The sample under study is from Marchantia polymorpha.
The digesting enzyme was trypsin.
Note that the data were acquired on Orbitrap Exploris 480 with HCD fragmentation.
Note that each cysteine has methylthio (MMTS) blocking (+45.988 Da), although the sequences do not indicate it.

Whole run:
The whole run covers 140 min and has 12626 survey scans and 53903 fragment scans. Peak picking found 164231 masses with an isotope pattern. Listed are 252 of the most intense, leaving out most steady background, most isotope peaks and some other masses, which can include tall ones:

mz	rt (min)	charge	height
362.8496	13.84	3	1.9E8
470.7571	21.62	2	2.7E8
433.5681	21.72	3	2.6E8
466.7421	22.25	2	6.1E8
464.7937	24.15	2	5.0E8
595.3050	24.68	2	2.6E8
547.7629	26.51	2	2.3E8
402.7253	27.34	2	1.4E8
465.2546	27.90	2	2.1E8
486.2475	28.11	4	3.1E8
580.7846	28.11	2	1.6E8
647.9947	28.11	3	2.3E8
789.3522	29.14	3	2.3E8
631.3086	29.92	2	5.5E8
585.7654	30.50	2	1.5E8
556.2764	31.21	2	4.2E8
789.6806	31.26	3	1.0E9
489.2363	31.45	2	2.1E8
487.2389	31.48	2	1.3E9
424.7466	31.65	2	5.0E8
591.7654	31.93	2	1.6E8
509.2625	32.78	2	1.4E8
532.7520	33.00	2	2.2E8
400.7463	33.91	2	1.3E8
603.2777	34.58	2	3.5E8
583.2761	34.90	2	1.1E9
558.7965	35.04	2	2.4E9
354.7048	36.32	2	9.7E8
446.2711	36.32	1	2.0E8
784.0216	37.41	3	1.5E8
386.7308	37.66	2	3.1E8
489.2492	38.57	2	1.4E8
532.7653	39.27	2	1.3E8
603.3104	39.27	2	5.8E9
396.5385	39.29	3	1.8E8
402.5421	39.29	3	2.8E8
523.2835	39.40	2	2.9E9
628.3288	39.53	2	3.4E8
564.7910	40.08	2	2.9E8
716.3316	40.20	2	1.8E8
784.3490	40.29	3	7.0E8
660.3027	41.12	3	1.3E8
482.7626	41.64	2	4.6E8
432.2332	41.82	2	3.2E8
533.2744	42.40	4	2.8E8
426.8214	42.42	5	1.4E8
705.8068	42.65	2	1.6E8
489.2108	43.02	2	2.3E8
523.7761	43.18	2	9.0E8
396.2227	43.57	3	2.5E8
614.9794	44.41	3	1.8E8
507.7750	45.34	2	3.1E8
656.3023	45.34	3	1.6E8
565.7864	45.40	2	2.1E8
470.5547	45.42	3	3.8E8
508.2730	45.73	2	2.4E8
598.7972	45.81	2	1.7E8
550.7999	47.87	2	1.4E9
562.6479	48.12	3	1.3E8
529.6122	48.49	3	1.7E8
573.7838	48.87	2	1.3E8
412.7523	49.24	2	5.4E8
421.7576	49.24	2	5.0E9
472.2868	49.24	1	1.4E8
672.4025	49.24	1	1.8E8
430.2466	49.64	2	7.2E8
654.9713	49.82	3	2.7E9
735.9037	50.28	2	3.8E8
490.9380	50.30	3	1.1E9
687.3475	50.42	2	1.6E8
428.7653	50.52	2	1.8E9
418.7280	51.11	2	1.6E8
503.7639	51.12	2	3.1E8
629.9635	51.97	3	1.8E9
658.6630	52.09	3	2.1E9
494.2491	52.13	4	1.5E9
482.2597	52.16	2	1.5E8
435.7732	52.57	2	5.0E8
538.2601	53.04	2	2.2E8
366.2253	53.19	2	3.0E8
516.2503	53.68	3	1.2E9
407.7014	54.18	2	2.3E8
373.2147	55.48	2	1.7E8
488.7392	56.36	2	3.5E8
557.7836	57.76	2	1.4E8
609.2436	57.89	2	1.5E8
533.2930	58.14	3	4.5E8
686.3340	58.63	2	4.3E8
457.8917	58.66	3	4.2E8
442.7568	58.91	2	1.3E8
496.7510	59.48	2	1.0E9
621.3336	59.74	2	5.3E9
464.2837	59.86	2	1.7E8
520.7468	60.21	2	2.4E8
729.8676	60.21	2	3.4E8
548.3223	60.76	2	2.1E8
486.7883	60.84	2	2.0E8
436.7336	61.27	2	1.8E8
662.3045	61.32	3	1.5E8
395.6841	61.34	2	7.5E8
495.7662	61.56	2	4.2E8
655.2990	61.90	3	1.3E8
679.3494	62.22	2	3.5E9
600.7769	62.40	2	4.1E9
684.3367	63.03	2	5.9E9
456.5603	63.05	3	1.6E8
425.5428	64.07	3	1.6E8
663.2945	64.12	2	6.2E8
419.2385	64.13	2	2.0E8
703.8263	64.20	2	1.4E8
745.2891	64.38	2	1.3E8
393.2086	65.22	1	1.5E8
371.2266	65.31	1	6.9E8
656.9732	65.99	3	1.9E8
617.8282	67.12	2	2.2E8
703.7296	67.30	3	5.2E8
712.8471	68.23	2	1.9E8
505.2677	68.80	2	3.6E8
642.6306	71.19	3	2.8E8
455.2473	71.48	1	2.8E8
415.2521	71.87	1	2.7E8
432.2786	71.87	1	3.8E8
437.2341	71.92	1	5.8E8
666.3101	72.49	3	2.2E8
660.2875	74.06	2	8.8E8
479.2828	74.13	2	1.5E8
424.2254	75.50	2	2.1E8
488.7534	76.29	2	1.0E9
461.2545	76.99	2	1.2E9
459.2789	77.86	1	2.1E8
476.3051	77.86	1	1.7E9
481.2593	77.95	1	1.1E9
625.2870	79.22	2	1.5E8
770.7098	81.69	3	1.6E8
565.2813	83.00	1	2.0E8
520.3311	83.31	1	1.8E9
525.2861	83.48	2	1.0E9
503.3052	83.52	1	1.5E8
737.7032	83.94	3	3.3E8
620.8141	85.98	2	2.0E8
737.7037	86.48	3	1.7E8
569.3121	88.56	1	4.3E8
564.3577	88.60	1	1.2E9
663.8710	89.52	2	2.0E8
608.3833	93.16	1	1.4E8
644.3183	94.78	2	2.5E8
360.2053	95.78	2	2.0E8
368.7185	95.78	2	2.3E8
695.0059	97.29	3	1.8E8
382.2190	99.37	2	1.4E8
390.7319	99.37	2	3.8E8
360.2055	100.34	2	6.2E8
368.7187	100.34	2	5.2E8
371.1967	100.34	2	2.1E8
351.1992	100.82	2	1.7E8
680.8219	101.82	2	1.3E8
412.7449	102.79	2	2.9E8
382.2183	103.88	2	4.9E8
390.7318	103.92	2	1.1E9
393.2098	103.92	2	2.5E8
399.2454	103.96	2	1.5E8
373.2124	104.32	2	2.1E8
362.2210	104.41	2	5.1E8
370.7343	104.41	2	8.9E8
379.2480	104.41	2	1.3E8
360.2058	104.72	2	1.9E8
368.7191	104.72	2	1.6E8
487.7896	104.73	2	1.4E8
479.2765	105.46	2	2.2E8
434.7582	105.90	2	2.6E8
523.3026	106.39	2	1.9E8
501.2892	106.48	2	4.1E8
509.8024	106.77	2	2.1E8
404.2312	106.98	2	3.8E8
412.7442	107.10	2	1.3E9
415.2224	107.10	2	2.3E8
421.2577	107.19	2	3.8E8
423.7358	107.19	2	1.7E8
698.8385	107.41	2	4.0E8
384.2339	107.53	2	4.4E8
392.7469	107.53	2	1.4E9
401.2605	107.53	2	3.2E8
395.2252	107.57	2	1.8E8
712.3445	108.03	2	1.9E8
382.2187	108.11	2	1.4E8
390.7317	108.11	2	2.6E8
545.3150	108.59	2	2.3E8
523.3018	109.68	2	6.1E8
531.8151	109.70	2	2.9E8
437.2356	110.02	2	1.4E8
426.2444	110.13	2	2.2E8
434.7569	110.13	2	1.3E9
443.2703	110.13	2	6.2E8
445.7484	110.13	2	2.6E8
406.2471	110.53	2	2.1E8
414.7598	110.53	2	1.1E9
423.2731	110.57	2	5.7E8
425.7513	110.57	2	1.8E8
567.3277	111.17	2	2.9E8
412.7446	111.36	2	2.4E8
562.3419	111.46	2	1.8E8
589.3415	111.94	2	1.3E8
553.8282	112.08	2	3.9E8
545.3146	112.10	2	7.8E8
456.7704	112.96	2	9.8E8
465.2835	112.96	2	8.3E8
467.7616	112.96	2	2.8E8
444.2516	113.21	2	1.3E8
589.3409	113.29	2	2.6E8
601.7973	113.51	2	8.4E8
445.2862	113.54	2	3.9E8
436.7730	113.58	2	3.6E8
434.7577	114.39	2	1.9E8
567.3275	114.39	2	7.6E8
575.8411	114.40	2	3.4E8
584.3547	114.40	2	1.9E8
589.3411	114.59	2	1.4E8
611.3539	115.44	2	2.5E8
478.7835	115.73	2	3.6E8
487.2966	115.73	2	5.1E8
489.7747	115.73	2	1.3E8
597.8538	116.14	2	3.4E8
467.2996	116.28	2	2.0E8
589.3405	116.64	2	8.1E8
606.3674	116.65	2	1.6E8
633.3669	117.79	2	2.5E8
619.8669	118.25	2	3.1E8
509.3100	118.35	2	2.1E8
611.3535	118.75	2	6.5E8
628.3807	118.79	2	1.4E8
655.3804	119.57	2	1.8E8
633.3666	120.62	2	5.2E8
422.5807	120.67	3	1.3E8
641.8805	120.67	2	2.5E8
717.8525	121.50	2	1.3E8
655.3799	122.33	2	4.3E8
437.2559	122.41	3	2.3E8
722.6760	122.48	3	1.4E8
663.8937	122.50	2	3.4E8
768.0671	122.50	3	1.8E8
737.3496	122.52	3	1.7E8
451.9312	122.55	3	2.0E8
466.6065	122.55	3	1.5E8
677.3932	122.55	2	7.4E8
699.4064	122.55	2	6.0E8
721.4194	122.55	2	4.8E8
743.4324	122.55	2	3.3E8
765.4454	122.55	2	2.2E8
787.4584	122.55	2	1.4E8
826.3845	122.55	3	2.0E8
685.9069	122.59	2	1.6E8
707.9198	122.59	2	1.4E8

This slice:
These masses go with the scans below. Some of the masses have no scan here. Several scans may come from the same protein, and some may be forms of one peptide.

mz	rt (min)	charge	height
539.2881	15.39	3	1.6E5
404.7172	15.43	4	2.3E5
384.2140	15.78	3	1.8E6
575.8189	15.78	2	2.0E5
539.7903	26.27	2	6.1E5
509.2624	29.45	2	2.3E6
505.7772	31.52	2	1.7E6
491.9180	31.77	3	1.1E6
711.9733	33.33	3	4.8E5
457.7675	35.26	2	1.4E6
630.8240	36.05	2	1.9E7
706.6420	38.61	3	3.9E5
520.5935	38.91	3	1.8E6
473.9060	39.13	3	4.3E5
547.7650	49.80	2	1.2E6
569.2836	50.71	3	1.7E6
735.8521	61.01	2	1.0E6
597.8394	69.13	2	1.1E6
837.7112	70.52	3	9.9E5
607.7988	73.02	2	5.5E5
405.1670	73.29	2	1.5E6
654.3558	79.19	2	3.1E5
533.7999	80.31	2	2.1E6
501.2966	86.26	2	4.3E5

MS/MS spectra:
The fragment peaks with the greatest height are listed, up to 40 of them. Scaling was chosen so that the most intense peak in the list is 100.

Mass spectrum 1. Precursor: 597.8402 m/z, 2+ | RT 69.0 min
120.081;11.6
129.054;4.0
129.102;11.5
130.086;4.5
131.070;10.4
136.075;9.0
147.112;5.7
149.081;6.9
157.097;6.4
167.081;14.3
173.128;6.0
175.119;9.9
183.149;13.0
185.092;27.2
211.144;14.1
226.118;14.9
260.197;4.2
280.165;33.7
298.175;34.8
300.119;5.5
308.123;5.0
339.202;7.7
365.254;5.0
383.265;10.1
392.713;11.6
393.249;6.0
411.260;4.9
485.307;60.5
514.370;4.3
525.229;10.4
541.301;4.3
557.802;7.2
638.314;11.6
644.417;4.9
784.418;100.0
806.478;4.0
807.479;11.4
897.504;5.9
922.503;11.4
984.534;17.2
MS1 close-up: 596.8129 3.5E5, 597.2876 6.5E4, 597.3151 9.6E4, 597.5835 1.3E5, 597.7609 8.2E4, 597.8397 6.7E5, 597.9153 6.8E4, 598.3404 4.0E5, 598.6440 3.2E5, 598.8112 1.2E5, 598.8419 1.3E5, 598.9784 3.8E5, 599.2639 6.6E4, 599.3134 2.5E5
Ranked matches: {"LPSIPSDPQIK": 0.99}
Peaks accounted for: y1 (147.11); y2 (260.20); y4 (485.31); y7 (784.42); y7^2 (392.71); y8 (897.50); y9 (984.53); y10^2 (541.30); b2 (211.14); b3 (298.18); b4 (411.26); y1-H2O (129.10); y1-NH3 (130.09); b3-H2O (280.17); b4-H2O (393.25); a2 (183.15); a4 (383.27); internal-PS-CO (157.10); internal-PS-H2O (167.08); internal-PS (185.09); internal-PQ (226.12); internal-PSD (300.12); internal-PQI (339.20); internal-PSDPQ (525.23); internal-PSDPQI (638.31)

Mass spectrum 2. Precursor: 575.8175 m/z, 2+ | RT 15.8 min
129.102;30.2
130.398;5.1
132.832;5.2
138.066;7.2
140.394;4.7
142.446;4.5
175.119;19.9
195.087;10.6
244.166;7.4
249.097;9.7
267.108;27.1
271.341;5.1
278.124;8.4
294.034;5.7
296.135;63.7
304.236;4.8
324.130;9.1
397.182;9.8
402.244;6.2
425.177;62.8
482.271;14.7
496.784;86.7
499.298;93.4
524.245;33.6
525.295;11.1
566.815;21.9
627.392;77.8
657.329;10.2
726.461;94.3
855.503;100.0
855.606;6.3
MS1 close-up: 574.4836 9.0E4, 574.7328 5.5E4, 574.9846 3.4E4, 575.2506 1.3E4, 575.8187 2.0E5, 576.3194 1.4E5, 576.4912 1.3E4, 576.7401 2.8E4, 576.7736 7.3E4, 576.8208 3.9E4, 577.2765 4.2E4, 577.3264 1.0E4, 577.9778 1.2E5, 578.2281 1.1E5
Ranked matches: {"TGHEVKPGGIR": 0.99}
Peaks accounted for: y1 (175.12); y4 (402.24); y5 (499.30); y6 (627.39); y7 (726.46); y8 (855.50); y9^2 (496.78); y10^2 (525.30); b3 (296.14); b4 (425.18); b5 (524.25); y5-NH3 (482.27); b3-H2O (278.12); a4 (397.18); prec-H2O^2 (566.82); internal-GH (195.09); internal-HE-H2O (249.10); internal-HE (267.11); internal-GHE (324.13)

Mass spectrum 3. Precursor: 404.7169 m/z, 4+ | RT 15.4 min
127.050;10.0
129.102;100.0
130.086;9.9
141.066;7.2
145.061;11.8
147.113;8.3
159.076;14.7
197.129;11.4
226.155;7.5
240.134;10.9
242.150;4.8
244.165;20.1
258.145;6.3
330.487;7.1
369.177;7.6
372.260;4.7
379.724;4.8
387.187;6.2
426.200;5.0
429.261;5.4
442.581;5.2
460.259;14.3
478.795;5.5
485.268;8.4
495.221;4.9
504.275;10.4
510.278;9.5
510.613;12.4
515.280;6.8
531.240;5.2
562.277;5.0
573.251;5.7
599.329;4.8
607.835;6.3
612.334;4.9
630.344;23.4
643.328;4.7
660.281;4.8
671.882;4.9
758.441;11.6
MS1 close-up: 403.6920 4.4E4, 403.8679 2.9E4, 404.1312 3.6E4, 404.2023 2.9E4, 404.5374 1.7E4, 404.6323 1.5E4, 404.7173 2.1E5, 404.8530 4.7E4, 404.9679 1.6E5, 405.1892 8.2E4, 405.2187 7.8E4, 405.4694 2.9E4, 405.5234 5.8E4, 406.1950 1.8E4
Ranked matches: {"SGEKEEVVKEEKPK": 0.99}
Peaks accounted for: y1 (147.11); y2 (244.17); y3 (372.26); y5 (630.34); y6 (758.44); y6^2 (379.72); y7^2 (429.26); y8^2 (478.80); y10^2 (607.84); y11^2 (671.88); y13^3 (510.28); b2 (145.06); b5 (531.24); b6 (660.28); y1-H2O (129.10); y1-NH3 (130.09); y2-H2O (226.16); y4-H2O^2 (242.15); y5-H2O (612.33); b2-H2O (127.05); internal-EKE-H2O (369.18); internal-EKE (387.19); internal-KEEK (515.28); y13^3 isotope (510.61)

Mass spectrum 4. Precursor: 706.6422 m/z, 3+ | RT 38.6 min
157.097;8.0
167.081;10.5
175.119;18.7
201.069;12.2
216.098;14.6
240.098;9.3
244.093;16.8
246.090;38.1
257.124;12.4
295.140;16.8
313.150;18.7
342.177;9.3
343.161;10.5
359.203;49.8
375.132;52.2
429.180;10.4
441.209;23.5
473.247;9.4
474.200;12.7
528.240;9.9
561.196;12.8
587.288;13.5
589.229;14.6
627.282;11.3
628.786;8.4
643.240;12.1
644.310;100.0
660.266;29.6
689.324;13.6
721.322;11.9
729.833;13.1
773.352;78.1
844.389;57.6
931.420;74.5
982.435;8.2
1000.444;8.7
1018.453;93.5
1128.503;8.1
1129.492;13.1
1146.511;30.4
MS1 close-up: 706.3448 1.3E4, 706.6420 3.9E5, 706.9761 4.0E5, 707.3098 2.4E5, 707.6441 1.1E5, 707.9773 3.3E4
Ranked matches: {"MNEVDAPSQQSSAEGNNPSR": 0.99}
Peaks accounted for: y1 (175.12); y3 (359.20); y4 (473.25); y5 (587.29); y6 (644.31); y7 (773.35); y8 (844.39); y9 (931.42); y10 (1018.45); y11 (1146.51); y14^2 (729.83); b2 (246.09); b3 (375.13); b4 (474.20); b5 (589.23); b6 (660.27); y3-NH3 (342.18); y6-NH3 (627.28); y10-H2O (1000.44); y11-H2O (1128.50); y11-NH3 (1129.49); y12-H2O^2 (628.79); y14-NH3^2 (721.32); b6-NH3 (643.24); internal-SQ (216.10); internal-NE (244.09); internal-QQ (257.12); internal-PSQ-H2O (295.14); internal-PSQ (313.15); internal-NEV (343.16); internal-PSQQ (441.21); internal-PSQQS (528.24)

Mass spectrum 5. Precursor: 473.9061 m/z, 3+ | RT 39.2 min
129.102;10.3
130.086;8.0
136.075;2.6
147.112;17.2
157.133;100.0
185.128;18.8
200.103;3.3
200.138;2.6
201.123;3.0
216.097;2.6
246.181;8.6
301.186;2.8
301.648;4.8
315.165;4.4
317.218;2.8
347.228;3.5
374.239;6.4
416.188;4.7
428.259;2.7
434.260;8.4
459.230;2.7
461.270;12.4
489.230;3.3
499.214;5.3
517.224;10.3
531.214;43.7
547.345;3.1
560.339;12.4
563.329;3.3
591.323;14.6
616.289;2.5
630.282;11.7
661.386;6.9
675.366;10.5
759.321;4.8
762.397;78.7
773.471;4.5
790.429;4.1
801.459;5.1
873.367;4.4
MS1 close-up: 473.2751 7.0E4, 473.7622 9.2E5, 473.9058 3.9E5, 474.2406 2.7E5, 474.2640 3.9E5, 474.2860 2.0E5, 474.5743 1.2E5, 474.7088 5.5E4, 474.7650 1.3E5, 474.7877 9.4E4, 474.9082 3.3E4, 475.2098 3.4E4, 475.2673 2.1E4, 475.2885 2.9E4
Ranked matches: {"SRGDDVENLSTVK": 0.99}
Peaks accounted for: y1 (147.11); y2 (246.18); y3 (347.23); y4 (434.26); y5 (547.35); y6 (661.39); y7 (790.43); b4 (416.19); b5 (531.21); b6 (630.28); b7 (759.32); b8 (873.37); y1-H2O (129.10); y1-NH3 (130.09); internal-NLS (315.17)

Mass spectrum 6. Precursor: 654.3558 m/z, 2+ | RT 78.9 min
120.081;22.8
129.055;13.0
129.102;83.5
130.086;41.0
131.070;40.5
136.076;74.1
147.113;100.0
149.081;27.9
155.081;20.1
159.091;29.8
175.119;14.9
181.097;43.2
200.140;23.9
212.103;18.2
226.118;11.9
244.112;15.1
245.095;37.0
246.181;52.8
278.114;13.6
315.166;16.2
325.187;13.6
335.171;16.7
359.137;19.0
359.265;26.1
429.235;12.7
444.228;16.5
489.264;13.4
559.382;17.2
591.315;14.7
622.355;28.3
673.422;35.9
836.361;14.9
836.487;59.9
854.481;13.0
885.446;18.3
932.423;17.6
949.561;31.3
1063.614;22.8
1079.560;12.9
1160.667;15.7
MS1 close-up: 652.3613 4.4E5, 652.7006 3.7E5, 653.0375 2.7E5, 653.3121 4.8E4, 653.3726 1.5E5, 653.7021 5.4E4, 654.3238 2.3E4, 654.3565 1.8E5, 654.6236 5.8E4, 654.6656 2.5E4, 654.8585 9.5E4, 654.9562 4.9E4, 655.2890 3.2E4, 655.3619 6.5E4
Ranked matches: {"M(ox)PNIYNSLIVK": 0.99}
Peaks accounted for: y1 (147.11); y2 (246.18); y3 (359.27); y5 (559.38); y6 (673.42); y7 (836.49); y9 (1063.61); y10 (1160.67); b2 (245.10); b3 (359.14); b7 (836.36); y1-H2O (129.10); y1-NH3 (130.09); b2-CH4SO (181.10); b8-CH4SO (885.45); b8-NH3 (932.42); prec-CH4SO^2 (622.36); internal-PN (212.10); internal-YN (278.11); internal-NSL (315.17); internal-PNI (325.19); imm(Y) (136.08)

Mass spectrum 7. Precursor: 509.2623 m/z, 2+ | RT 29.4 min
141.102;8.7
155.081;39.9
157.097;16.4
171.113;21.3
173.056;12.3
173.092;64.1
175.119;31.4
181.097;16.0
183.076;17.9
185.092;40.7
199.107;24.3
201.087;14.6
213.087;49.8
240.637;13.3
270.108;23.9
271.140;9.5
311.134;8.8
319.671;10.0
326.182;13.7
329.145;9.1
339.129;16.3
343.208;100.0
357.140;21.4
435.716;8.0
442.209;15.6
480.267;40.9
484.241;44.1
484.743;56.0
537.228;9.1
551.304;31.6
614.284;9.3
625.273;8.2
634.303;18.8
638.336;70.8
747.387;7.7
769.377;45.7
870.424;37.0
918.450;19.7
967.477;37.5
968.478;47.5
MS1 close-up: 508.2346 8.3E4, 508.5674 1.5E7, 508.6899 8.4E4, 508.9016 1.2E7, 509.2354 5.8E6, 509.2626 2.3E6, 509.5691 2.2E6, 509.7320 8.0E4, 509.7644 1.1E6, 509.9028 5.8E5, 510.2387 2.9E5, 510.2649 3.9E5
Ranked matches: {"VGNIDEATAK": 0.75, "something unlisted": 0.25}
Peaks accounted for: y6 (634.30); y7 (747.39); y9 (918.45); b2 (157.10); b3 (271.14)

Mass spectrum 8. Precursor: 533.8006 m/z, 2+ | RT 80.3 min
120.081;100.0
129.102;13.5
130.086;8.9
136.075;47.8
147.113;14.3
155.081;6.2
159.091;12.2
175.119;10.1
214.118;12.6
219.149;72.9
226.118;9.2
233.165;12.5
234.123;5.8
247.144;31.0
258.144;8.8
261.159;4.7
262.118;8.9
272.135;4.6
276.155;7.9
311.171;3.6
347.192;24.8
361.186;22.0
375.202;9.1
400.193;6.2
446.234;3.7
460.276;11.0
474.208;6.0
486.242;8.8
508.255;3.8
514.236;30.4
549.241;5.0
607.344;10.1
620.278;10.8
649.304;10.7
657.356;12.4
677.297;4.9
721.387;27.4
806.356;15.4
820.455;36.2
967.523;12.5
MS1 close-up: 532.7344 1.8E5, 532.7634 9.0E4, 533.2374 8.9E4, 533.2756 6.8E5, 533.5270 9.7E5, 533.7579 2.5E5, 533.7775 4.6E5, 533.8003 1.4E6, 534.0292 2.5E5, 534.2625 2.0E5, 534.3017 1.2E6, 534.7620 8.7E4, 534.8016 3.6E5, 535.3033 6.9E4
Ranked matches: {"VFVNFIAEK": 0.99}
Peaks accounted for: y1 (147.11); y2 (276.16); y3 (347.19); y4 (460.28); y5 (607.34); y6 (721.39); y7 (820.46); y8 (967.52); b2 (247.14); y1-H2O (129.10); y1-NH3 (130.09); y2-H2O (258.14); a2 (219.15); internal-VN (214.12); internal-FI-CO (233.17); internal-NF-CO (234.12); internal-FI (261.16); internal-NF (262.12); internal-FVN (361.19); internal-NFI (375.20); internal-FVNF (508.26); imm(F) (120.08)
Likely also present: RDQNYPGAIAIHHPNVAEK, charge 4, m/z 533.27; its peaks: b2 (272.14); b3 (400.19); b4 (514.24); y6 (657.36); b5 (677.30)

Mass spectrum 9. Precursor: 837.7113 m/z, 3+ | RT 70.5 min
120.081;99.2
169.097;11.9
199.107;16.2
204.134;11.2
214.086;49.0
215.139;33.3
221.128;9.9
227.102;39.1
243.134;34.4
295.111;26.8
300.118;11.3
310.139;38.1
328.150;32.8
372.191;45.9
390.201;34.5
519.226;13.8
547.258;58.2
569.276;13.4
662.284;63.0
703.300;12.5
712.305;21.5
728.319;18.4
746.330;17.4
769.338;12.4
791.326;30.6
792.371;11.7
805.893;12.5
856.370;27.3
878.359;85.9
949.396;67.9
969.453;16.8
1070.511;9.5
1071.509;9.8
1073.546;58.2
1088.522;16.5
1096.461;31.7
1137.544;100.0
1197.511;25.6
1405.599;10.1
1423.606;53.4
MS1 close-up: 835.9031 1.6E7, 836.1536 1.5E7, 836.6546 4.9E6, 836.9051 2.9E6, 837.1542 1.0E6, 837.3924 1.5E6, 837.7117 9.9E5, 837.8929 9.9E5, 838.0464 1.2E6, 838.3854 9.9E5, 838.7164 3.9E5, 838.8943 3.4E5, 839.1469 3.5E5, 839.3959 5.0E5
Ranked matches: {"ESTAGSNVVTAAPETFASEN(deam)GNSNR": 0.90}
Peaks accounted for: y5 (547.26); y6 (662.28); y7 (791.33); y8 (878.36); y9 (949.40); y10 (1096.46); y11 (1197.51); y13 (1423.61); y13^2 (712.31); b8 (746.33); b12 (1088.52); y13-H2O (1405.60); y13-H2O^2 (703.30); b3-H2O (300.12); b8-H2O (728.32); b12-H2O (1070.51); internal-AP (169.10); internal-PE-CO (199.11); internal-PE (227.10); internal-PET-H2O (310.14); internal-PET (328.15); imm(F) (120.08); b12-H2O isotope (1071.51)

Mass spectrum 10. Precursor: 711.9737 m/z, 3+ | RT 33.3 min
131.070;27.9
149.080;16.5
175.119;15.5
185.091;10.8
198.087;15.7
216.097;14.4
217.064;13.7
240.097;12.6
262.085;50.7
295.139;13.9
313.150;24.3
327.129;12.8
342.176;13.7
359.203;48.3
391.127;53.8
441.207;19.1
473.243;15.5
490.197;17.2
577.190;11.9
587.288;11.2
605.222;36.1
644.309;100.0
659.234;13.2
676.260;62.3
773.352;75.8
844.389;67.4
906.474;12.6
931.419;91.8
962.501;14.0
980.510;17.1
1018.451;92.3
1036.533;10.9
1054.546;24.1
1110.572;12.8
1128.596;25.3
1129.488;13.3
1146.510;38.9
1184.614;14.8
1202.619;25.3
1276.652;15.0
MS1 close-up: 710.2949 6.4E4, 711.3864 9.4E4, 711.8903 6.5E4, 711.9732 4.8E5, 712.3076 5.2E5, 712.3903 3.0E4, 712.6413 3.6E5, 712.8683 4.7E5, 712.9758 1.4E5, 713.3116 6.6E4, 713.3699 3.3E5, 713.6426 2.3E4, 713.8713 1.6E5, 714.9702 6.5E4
Compared with scan 4, this peptide measures about 15.99 Da heavier. The peaks in common include scan 4's y4, y5, y6, y7, y8, y9, y10 and y11. Moved by the same mass: scan 4's b2 to 262.09, b3 to 391.13, b4 to 490.20, b5 to 605.22, b6 to 676.26.
Ranked matches: {"M(ox)NEVDAPSQQSSAEGNNPSR": 0.99}
Peaks accounted for: y1 (175.12); y3 (359.20); y4 (473.24); y5 (587.29); y6 (644.31); y7 (773.35); y8 (844.39); y9 (931.42); y10 (1018.45); y11 (1146.51); b2 (262.09); b3 (391.13); b4 (490.20); b5 (605.22); b6 (676.26); y3-NH3 (342.18); y11-NH3 (1129.49); b2-CH4SO (198.09); b3-CH4SO (327.13); b6-NH3 (659.23); internal-PS (185.09); internal-SQ (216.10); internal-PSQ-H2O (295.14); internal-PSQ (313.15); internal-PSQQ (441.21)

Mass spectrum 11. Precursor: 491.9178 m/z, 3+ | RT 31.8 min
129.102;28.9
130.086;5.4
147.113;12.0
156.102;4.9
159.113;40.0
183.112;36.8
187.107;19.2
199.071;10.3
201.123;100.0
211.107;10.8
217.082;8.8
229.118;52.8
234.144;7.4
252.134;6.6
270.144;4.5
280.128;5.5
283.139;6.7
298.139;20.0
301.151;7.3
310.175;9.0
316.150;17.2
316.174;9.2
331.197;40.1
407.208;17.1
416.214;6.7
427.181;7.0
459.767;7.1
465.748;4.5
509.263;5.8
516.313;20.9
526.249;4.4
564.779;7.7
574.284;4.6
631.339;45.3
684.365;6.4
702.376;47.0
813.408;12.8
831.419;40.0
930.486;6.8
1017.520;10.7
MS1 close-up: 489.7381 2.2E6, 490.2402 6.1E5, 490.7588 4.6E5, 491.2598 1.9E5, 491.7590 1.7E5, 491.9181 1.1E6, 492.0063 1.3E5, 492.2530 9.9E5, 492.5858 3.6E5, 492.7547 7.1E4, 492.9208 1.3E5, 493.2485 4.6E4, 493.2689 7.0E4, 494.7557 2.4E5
Ranked matches: {"RQMQEVAVGHYR": 0.30, "something unlisted": 0.70}
Peaks accounted for: y5 (631.34); y5^2 (316.17); y6 (702.38); y8 (930.49); y8^2 (465.75); b3 (416.21)

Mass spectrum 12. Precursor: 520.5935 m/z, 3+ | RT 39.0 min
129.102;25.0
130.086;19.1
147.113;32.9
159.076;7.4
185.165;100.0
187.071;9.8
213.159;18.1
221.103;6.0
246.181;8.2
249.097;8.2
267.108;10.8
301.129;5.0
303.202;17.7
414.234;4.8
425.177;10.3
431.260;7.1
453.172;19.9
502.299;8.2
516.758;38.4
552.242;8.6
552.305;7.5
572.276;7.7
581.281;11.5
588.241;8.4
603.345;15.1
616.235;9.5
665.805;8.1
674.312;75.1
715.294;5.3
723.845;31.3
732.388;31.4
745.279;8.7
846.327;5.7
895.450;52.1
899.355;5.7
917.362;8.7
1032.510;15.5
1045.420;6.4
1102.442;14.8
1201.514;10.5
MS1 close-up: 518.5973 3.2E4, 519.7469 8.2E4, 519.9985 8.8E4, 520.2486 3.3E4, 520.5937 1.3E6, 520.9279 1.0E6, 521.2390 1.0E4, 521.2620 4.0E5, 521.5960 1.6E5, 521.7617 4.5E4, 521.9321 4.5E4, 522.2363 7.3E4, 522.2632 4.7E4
Ranked matches: {"IVGEEHYETAQGVK": 0.99}
Peaks accounted for: y1 (147.11); y2 (246.18); y3 (303.20); y4 (431.26); y5 (502.30); y6 (603.35); y7 (732.39); y8 (895.45); y9 (1032.51); y9^2 (516.76); y10^2 (581.28); y12^2 (674.31); y13^2 (723.85); b2 (213.16); y1-H2O (129.10); y1-NH3 (130.09); y4-NH3 (414.23); y10-H2O^2 (572.28); y12-NH3^2 (665.81); a2 (185.17); internal-GE-CO (159.08); internal-GE (187.07); internal-EH-H2O (249.10); internal-EH (267.11); internal-HY (301.13); internal-GEEH (453.17)

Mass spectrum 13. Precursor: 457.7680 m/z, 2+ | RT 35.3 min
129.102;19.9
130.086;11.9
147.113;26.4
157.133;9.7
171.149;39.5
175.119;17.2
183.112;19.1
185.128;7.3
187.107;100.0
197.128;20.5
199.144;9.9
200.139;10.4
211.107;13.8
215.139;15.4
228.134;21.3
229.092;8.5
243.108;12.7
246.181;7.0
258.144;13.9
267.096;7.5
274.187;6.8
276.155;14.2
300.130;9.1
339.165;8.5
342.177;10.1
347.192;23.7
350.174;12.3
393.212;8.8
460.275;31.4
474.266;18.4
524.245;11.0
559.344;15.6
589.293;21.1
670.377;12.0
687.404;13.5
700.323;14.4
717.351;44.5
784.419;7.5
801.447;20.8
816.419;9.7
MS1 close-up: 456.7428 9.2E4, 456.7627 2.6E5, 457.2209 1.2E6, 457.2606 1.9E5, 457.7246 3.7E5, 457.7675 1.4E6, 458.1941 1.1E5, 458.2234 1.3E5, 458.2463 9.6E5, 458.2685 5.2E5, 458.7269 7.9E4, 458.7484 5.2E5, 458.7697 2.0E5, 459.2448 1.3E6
Ranked matches: {"LNQVLAEK": 0.99}
Peaks accounted for: y1 (147.11); y2 (276.16); y3 (347.19); y4 (460.28); y5 (559.34); y6 (687.40); y7 (801.45); b2 (228.13); y1-H2O (129.10); y1-NH3 (130.09); y2-H2O (258.14); y6-NH3 (670.38); y7-NH3 (784.42); b2-NH3 (211.11); b3-NH3 (339.17); a2 (200.14); internal-NQV (342.18)

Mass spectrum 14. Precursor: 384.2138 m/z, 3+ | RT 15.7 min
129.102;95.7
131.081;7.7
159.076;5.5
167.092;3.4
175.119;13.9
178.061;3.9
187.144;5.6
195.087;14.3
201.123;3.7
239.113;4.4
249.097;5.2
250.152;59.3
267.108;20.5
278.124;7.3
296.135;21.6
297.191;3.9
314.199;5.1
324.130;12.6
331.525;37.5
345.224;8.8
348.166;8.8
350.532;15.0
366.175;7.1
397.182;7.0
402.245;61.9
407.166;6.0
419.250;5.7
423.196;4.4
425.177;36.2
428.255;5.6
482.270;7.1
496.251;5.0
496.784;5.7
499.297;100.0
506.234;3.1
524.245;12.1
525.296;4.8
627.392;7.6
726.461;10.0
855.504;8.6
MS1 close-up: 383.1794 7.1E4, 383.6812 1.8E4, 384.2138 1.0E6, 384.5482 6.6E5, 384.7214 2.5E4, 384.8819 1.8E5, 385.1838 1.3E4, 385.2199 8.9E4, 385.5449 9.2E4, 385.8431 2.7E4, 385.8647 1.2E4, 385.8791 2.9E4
Same neutral mass as scan 2, at another charge and at about the same time. Recurring here: scan 2's y1, y4, y5, y6, y7, y8, y9^2 and y10^2.
Ranked matches: {"TGHEVKPGGIR": 0.99}
Peaks accounted for: y1 (175.12); y3 (345.22); y4 (402.25); y5 (499.30); y5^2 (250.15); y6 (627.39); y6^2 (314.20); y7 (726.46); y8 (855.50); y8^2 (428.26); y9^2 (496.78); y9^3 (331.53); y10^2 (525.30); y10^3 (350.53); b2 (159.08); b3 (296.14); b4 (425.18); b5 (524.25); y5-NH3 (482.27); y8-H2O^2 (419.25); b3-H2O (278.12); b4-H2O (407.17); b5-H2O (506.23); a2 (131.08); a4 (397.18); a5 (496.25); internal-GH-CO (167.09); internal-GH (195.09); internal-HE-CO (239.11); internal-HE-H2O (249.10); internal-HE (267.11); internal-GHE (324.13); internal-HEV-H2O (348.17); internal-HEV (366.18); internal-GHEV (423.20)

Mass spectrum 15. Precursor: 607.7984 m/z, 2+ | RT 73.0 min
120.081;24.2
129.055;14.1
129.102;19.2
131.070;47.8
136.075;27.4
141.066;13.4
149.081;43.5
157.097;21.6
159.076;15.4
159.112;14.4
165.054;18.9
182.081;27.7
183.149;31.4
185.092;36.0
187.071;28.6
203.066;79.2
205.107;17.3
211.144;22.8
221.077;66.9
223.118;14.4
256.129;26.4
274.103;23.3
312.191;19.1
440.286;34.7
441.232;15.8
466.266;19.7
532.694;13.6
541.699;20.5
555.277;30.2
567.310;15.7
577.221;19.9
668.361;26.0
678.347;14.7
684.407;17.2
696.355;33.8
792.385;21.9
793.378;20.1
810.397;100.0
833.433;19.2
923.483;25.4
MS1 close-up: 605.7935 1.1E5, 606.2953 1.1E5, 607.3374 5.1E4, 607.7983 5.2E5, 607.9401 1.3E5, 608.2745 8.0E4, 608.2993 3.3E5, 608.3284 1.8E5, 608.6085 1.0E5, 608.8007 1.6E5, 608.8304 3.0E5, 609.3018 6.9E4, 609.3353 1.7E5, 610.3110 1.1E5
Ranked matches: {"SPAPLTENLADS": 0.98}
Peaks accounted for: y2 (221.08); b2 (185.09); b3 (256.13); b5 (466.27); b6 (567.31); b7 (696.36); b8 (810.40); b9 (923.48); y2-H2O (203.07); y3-H2O (274.10); b7-H2O (678.35); b8-H2O (792.39); b8-NH3 (793.38); a2 (157.10); a7 (668.36); internal-AD-CO (159.08); internal-PL-CO (183.15); internal-AD (187.07); internal-PL (211.14); internal-PLT (312.19); internal-PLTE (441.23); internal-PLTEN (555.28)

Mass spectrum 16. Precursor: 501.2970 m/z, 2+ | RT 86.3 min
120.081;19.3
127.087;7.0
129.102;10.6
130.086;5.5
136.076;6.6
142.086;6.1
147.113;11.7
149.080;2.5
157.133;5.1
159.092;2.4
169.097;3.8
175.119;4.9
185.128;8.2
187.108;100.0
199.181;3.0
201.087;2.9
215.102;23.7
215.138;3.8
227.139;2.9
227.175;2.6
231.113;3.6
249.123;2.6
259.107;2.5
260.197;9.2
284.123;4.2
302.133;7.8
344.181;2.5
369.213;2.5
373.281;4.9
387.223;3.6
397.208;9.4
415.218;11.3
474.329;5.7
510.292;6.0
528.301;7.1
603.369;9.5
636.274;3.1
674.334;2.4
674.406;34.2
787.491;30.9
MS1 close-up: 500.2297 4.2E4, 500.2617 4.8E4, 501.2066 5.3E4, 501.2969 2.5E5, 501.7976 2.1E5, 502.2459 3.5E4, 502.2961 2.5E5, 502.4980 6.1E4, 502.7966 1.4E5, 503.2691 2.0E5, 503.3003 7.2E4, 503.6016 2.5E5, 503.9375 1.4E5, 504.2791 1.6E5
Ranked matches: {"DVIAETLLK": 0.99}
Peaks accounted for: y1 (147.11); y2 (260.20); y3 (373.28); y4 (474.33); y5 (603.37); y6 (674.41); y7 (787.49); b2 (215.10); y1-H2O (129.10); y1-NH3 (130.09); a2 (187.11); internal-IA-CO (157.13); internal-IA (185.13); internal-LL-CO (199.18); internal-AE (201.09); internal-TL (215.14); internal-LL (227.18); internal-AET-H2O (284.12); internal-AET (302.13); internal-ETL (344.18); internal-IAET (415.22)

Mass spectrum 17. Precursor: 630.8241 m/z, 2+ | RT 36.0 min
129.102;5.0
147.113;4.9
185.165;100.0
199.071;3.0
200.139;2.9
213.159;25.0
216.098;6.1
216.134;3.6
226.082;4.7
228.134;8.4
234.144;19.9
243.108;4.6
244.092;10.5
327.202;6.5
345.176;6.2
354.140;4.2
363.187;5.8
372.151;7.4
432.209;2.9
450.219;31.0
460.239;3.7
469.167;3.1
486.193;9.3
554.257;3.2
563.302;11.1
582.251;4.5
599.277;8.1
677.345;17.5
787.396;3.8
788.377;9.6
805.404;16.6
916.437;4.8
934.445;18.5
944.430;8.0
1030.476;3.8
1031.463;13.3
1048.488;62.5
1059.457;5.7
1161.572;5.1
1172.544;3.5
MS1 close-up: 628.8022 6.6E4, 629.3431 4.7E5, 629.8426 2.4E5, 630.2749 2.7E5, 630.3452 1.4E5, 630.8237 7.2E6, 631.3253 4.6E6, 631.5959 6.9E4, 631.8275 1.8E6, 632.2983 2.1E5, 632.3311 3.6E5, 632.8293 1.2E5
Ranked matches: {"VINEQNISESK": 0.99}
Peaks accounted for: y1 (147.11); y2 (234.14); y3 (363.19); y4 (450.22); y5 (563.30); y6 (677.35); y7 (805.40); y8 (934.45); y9 (1048.49); y10 (1161.57); b2 (213.16); b3 (327.20); y1-H2O (129.10); y2-H2O (216.13); y3-H2O (345.18); y4-H2O (432.21); y7-H2O (787.40); y7-NH3 (788.38); y8-H2O (916.44); y9-H2O (1030.48); y9-NH3 (1031.46); a2 (185.17); internal-IN-CO (200.14); internal-NE-CO (216.10); internal-NE-H2O (226.08); internal-IN (228.13); internal-QN (243.11); internal-NE (244.09); internal-NEQ-H2O (354.14); internal-NEQ (372.15); internal-NEQN (486.19)

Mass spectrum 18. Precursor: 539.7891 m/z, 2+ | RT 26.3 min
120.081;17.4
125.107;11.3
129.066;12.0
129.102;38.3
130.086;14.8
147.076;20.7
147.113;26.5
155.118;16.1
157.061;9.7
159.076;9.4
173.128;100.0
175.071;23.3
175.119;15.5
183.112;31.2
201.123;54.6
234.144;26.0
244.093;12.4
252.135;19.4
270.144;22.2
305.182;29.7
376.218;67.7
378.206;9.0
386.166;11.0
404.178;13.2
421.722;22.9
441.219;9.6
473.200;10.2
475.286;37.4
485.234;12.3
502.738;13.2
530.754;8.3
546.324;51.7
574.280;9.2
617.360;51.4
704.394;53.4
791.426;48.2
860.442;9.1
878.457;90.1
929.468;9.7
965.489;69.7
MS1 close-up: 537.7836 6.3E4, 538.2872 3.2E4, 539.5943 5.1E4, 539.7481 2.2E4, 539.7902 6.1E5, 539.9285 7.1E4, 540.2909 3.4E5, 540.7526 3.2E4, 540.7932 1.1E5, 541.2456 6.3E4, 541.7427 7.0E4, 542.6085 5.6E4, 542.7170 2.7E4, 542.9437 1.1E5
Ranked matches: {"LSSSSAAVAASK": 0.99}
Peaks accounted for: y1 (147.11); y2 (234.14); y3 (305.18); y4 (376.22); y5 (475.29); y6 (546.32); y7 (617.36); y8 (704.39); y9 (791.43); y10 (878.46); y11 (965.49); b2 (201.12); y1-H2O (129.10); y1-NH3 (130.09); y10-H2O (860.44); b2-H2O (183.11); b3-H2O (270.14); a2 (173.13); internal-SS-CO (147.08); internal-SS-H2O (157.06); internal-SA (159.08); internal-SS (175.07)

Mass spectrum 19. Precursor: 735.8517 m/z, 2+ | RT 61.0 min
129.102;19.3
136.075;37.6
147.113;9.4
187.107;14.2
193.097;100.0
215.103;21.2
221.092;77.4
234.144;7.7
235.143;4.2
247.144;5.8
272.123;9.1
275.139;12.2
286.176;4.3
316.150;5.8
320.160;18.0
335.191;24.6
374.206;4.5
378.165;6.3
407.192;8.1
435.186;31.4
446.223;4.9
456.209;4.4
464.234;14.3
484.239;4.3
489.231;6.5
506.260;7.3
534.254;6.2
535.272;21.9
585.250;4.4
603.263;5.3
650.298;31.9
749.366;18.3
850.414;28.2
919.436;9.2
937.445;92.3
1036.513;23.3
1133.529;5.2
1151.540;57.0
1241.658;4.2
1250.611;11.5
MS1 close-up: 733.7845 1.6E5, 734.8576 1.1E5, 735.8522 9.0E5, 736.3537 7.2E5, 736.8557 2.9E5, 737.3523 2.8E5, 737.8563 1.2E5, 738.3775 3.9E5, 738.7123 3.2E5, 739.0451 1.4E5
Ranked matches: {"GYVDVSTVDAETSK": 0.99}
Peaks accounted for: y1 (147.11); y2 (234.14); y3 (335.19); y4 (464.23); y5 (535.27); y6 (650.30); y7 (749.37); y8 (850.41); y9 (937.45); y10 (1036.51); y11 (1151.54); y12 (1250.61); b2 (221.09); b3 (320.16); b4 (435.19); b5 (534.25); y1-H2O (129.10); y4-H2O (446.22); y9-H2O (919.44); y11-H2O (1133.53); a2 (193.10); a4 (407.19); a5 (506.26); internal-VS (187.11); internal-VD (215.10); internal-TVD (316.15); internal-YVD (378.17); imm(Y) (136.08)

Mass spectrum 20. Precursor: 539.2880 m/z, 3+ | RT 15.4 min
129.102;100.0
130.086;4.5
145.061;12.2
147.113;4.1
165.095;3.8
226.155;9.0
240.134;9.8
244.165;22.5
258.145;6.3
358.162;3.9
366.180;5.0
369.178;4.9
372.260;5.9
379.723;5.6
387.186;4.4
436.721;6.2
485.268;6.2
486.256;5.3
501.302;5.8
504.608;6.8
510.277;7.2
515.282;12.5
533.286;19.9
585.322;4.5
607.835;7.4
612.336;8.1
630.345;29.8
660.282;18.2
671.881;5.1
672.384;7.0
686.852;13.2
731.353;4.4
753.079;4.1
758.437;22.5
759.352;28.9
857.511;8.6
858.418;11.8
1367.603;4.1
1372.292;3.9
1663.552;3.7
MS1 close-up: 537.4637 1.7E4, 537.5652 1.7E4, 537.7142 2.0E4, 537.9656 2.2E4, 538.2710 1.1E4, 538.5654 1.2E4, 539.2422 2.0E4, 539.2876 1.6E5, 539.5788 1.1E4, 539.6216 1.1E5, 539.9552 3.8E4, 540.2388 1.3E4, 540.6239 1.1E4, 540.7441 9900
The same neutral mass as scan 3, in a different charge state and at about the same time. Shared peaks include scan 3's y2, y3, y5, y6, y6^2, y10^2, y11^2 and y13^3.
Ranked matches: {"SGEKEEVVKEEKPK": 0.99}
Peaks accounted for: y1 (147.11); y2 (244.17); y3 (372.26); y4 (501.30); y5 (630.35); y6 (758.44); y6^2 (379.72); y7 (857.51); y10^2 (607.84); y11^2 (671.88); y13^3 (510.28); b2 (145.06); b6 (660.28); b7 (759.35); b8 (858.42); b12^2 (686.85); y1-H2O (129.10); y1-NH3 (130.09); y2-H2O (226.16); y5-H2O (612.34); a7 (731.35); prec-H2O^3 (533.29); internal-EK-H2O (240.13); internal-EK (258.15); internal-EEV (358.16); internal-EKE-H2O (369.18); internal-EKE (387.19); internal-KEEV (486.26); internal-KEEK (515.28); y11^2 isotope (672.38)

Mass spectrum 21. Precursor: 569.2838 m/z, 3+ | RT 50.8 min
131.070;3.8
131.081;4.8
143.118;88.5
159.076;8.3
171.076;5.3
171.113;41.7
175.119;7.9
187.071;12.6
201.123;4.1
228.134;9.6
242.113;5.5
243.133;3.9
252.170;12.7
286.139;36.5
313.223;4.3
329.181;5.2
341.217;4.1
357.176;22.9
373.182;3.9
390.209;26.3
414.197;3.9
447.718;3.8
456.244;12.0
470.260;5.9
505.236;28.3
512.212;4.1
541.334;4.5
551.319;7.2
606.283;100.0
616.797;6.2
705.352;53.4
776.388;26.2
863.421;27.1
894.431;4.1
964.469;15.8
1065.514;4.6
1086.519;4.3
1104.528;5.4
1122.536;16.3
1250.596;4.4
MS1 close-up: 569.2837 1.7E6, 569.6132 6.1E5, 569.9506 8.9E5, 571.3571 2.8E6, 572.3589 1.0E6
Ranked matches: {"AVDAVQGTTSAVTDNTR": 0.99}
Peaks accounted for: y1 (175.12); y3 (390.21); y4 (505.24); y5 (606.28); y6 (705.35); y7 (776.39); y8 (863.42); y9 (964.47); y10 (1065.51); y11 (1122.54); y12 (1250.60); b2 (171.11); b3 (286.14); b4 (357.18); b5 (456.24); y3-NH3 (373.18); y11-H2O (1104.53); y12-H2O^2 (616.80); a2 (143.12); a4 (329.18); internal-GT-CO (131.08); internal-GT (159.08); internal-DA (187.07); internal-VT (201.12); internal-VQ (228.13); internal-DAVQ (414.20)

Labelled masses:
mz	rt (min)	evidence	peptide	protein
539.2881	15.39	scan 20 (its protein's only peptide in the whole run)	SGEKEEVVKEEKPK	Signal peptidase complex subunit 2 (A0AAF6AM81) (rests on one peptide)
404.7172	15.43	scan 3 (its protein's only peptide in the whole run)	SGEKEEVVKEEKPK	Signal peptidase complex subunit 2 (A0AAF6AM81) (rests on one peptide)
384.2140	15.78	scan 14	TGHEVKPGGIR	Peptidase C14 caspase domain-containing protein (A0A176VDT2)
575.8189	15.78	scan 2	TGHEVKPGGIR	Peptidase C14 caspase domain-containing protein (A0A176VDT2)
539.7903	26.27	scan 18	LSSSSAAVAASK	Uncharacterized protein (A0A176VQP5)
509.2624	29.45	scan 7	VGNIDEATAK (uncertain)	atpB, if the peptide is right
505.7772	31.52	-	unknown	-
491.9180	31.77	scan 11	RQMQEVAVGHYR (only a guess)	Conserved oligomeric Golgi complex subunit 8 (A0A176W1I7), if the peptide is right
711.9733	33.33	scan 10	M(ox)NEVDAPSQQSSAEGNNPSR	Conserved oligomeric Golgi complex subunit 8 (A0A176W1I7)
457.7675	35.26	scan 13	LNQVLAEK	Uncharacterized protein (A0A176VWC8)
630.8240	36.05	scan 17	VINEQNISESK	atpB
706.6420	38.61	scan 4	MNEVDAPSQQSSAEGNNPSR	Conserved oligomeric Golgi complex subunit 8 (A0A176W1I7)
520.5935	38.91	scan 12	IVGEEHYETAQGVK	atpB
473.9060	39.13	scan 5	SRGDDVENLSTVK	Uncharacterized protein (A0A176VQP5)
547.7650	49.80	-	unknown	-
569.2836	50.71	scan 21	AVDAVQGTTSAVTDNTR	Conserved oligomeric Golgi complex subunit 8 (A0A176W1I7)
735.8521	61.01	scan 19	GYVDVSTVDAETSK	6-phosphogluconate dehydrogenase NADP-binding domain-containing protein (A0A176VJ23)
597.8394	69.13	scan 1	LPSIPSDPQIK	alpha,alpha-trehalose-phosphate synthase (UDP-forming) (A0A176WKJ3)
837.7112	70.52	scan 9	ESTAGSNVVTAAPETFASEN(deam)GNSNR	Conserved oligomeric Golgi complex subunit 8 (A0A176W1I7)
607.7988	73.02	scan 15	SPAPLTENLADS	Conserved oligomeric Golgi complex subunit 8 (A0A176W1I7)
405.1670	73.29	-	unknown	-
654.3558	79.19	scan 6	M(ox)PNIYNSLIVK	atpB
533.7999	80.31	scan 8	VFVNFIAEK	Peptidase C14 caspase domain-containing protein (A0A176VDT2)
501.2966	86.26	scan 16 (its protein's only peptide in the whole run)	DVIAETLLK	1-acyl-sn-glycerol-3-phosphate acyltransferase (A0A176VIR7) (rests on one peptide)

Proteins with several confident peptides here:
- Scans 2, 8 and 14: 2 peptides of Peptidase C14 caspase domain-containing protein (AXG93_163s1010, A0A176VDT2). These scans cover residues 234-244 and 261-269 of its 451 residues.
- Scans 4, 9, 10, 15 and 21: 4 peptides of Conserved oligomeric Golgi complex subunit 8 (AXG93_4413s1060, A0A176W1I7). These scans cover residues 515-588 of its 588 residues. Scan 11 may belong here too.
- Scans 5 and 18: 2 peptides of Uncharacterized protein (AXG93_4456s1020, A0A176VQP5). These scans cover residues 82-93 and 302-314 of its 489 residues.
- Scans 6, 12 and 17: 3 peptides of ATP synthase subunit beta, chloroplastic (atpB, P06284). These scans cover residues 38-48, 219-229 and 377-390 of its 492 residues. Scan 7 may belong here too.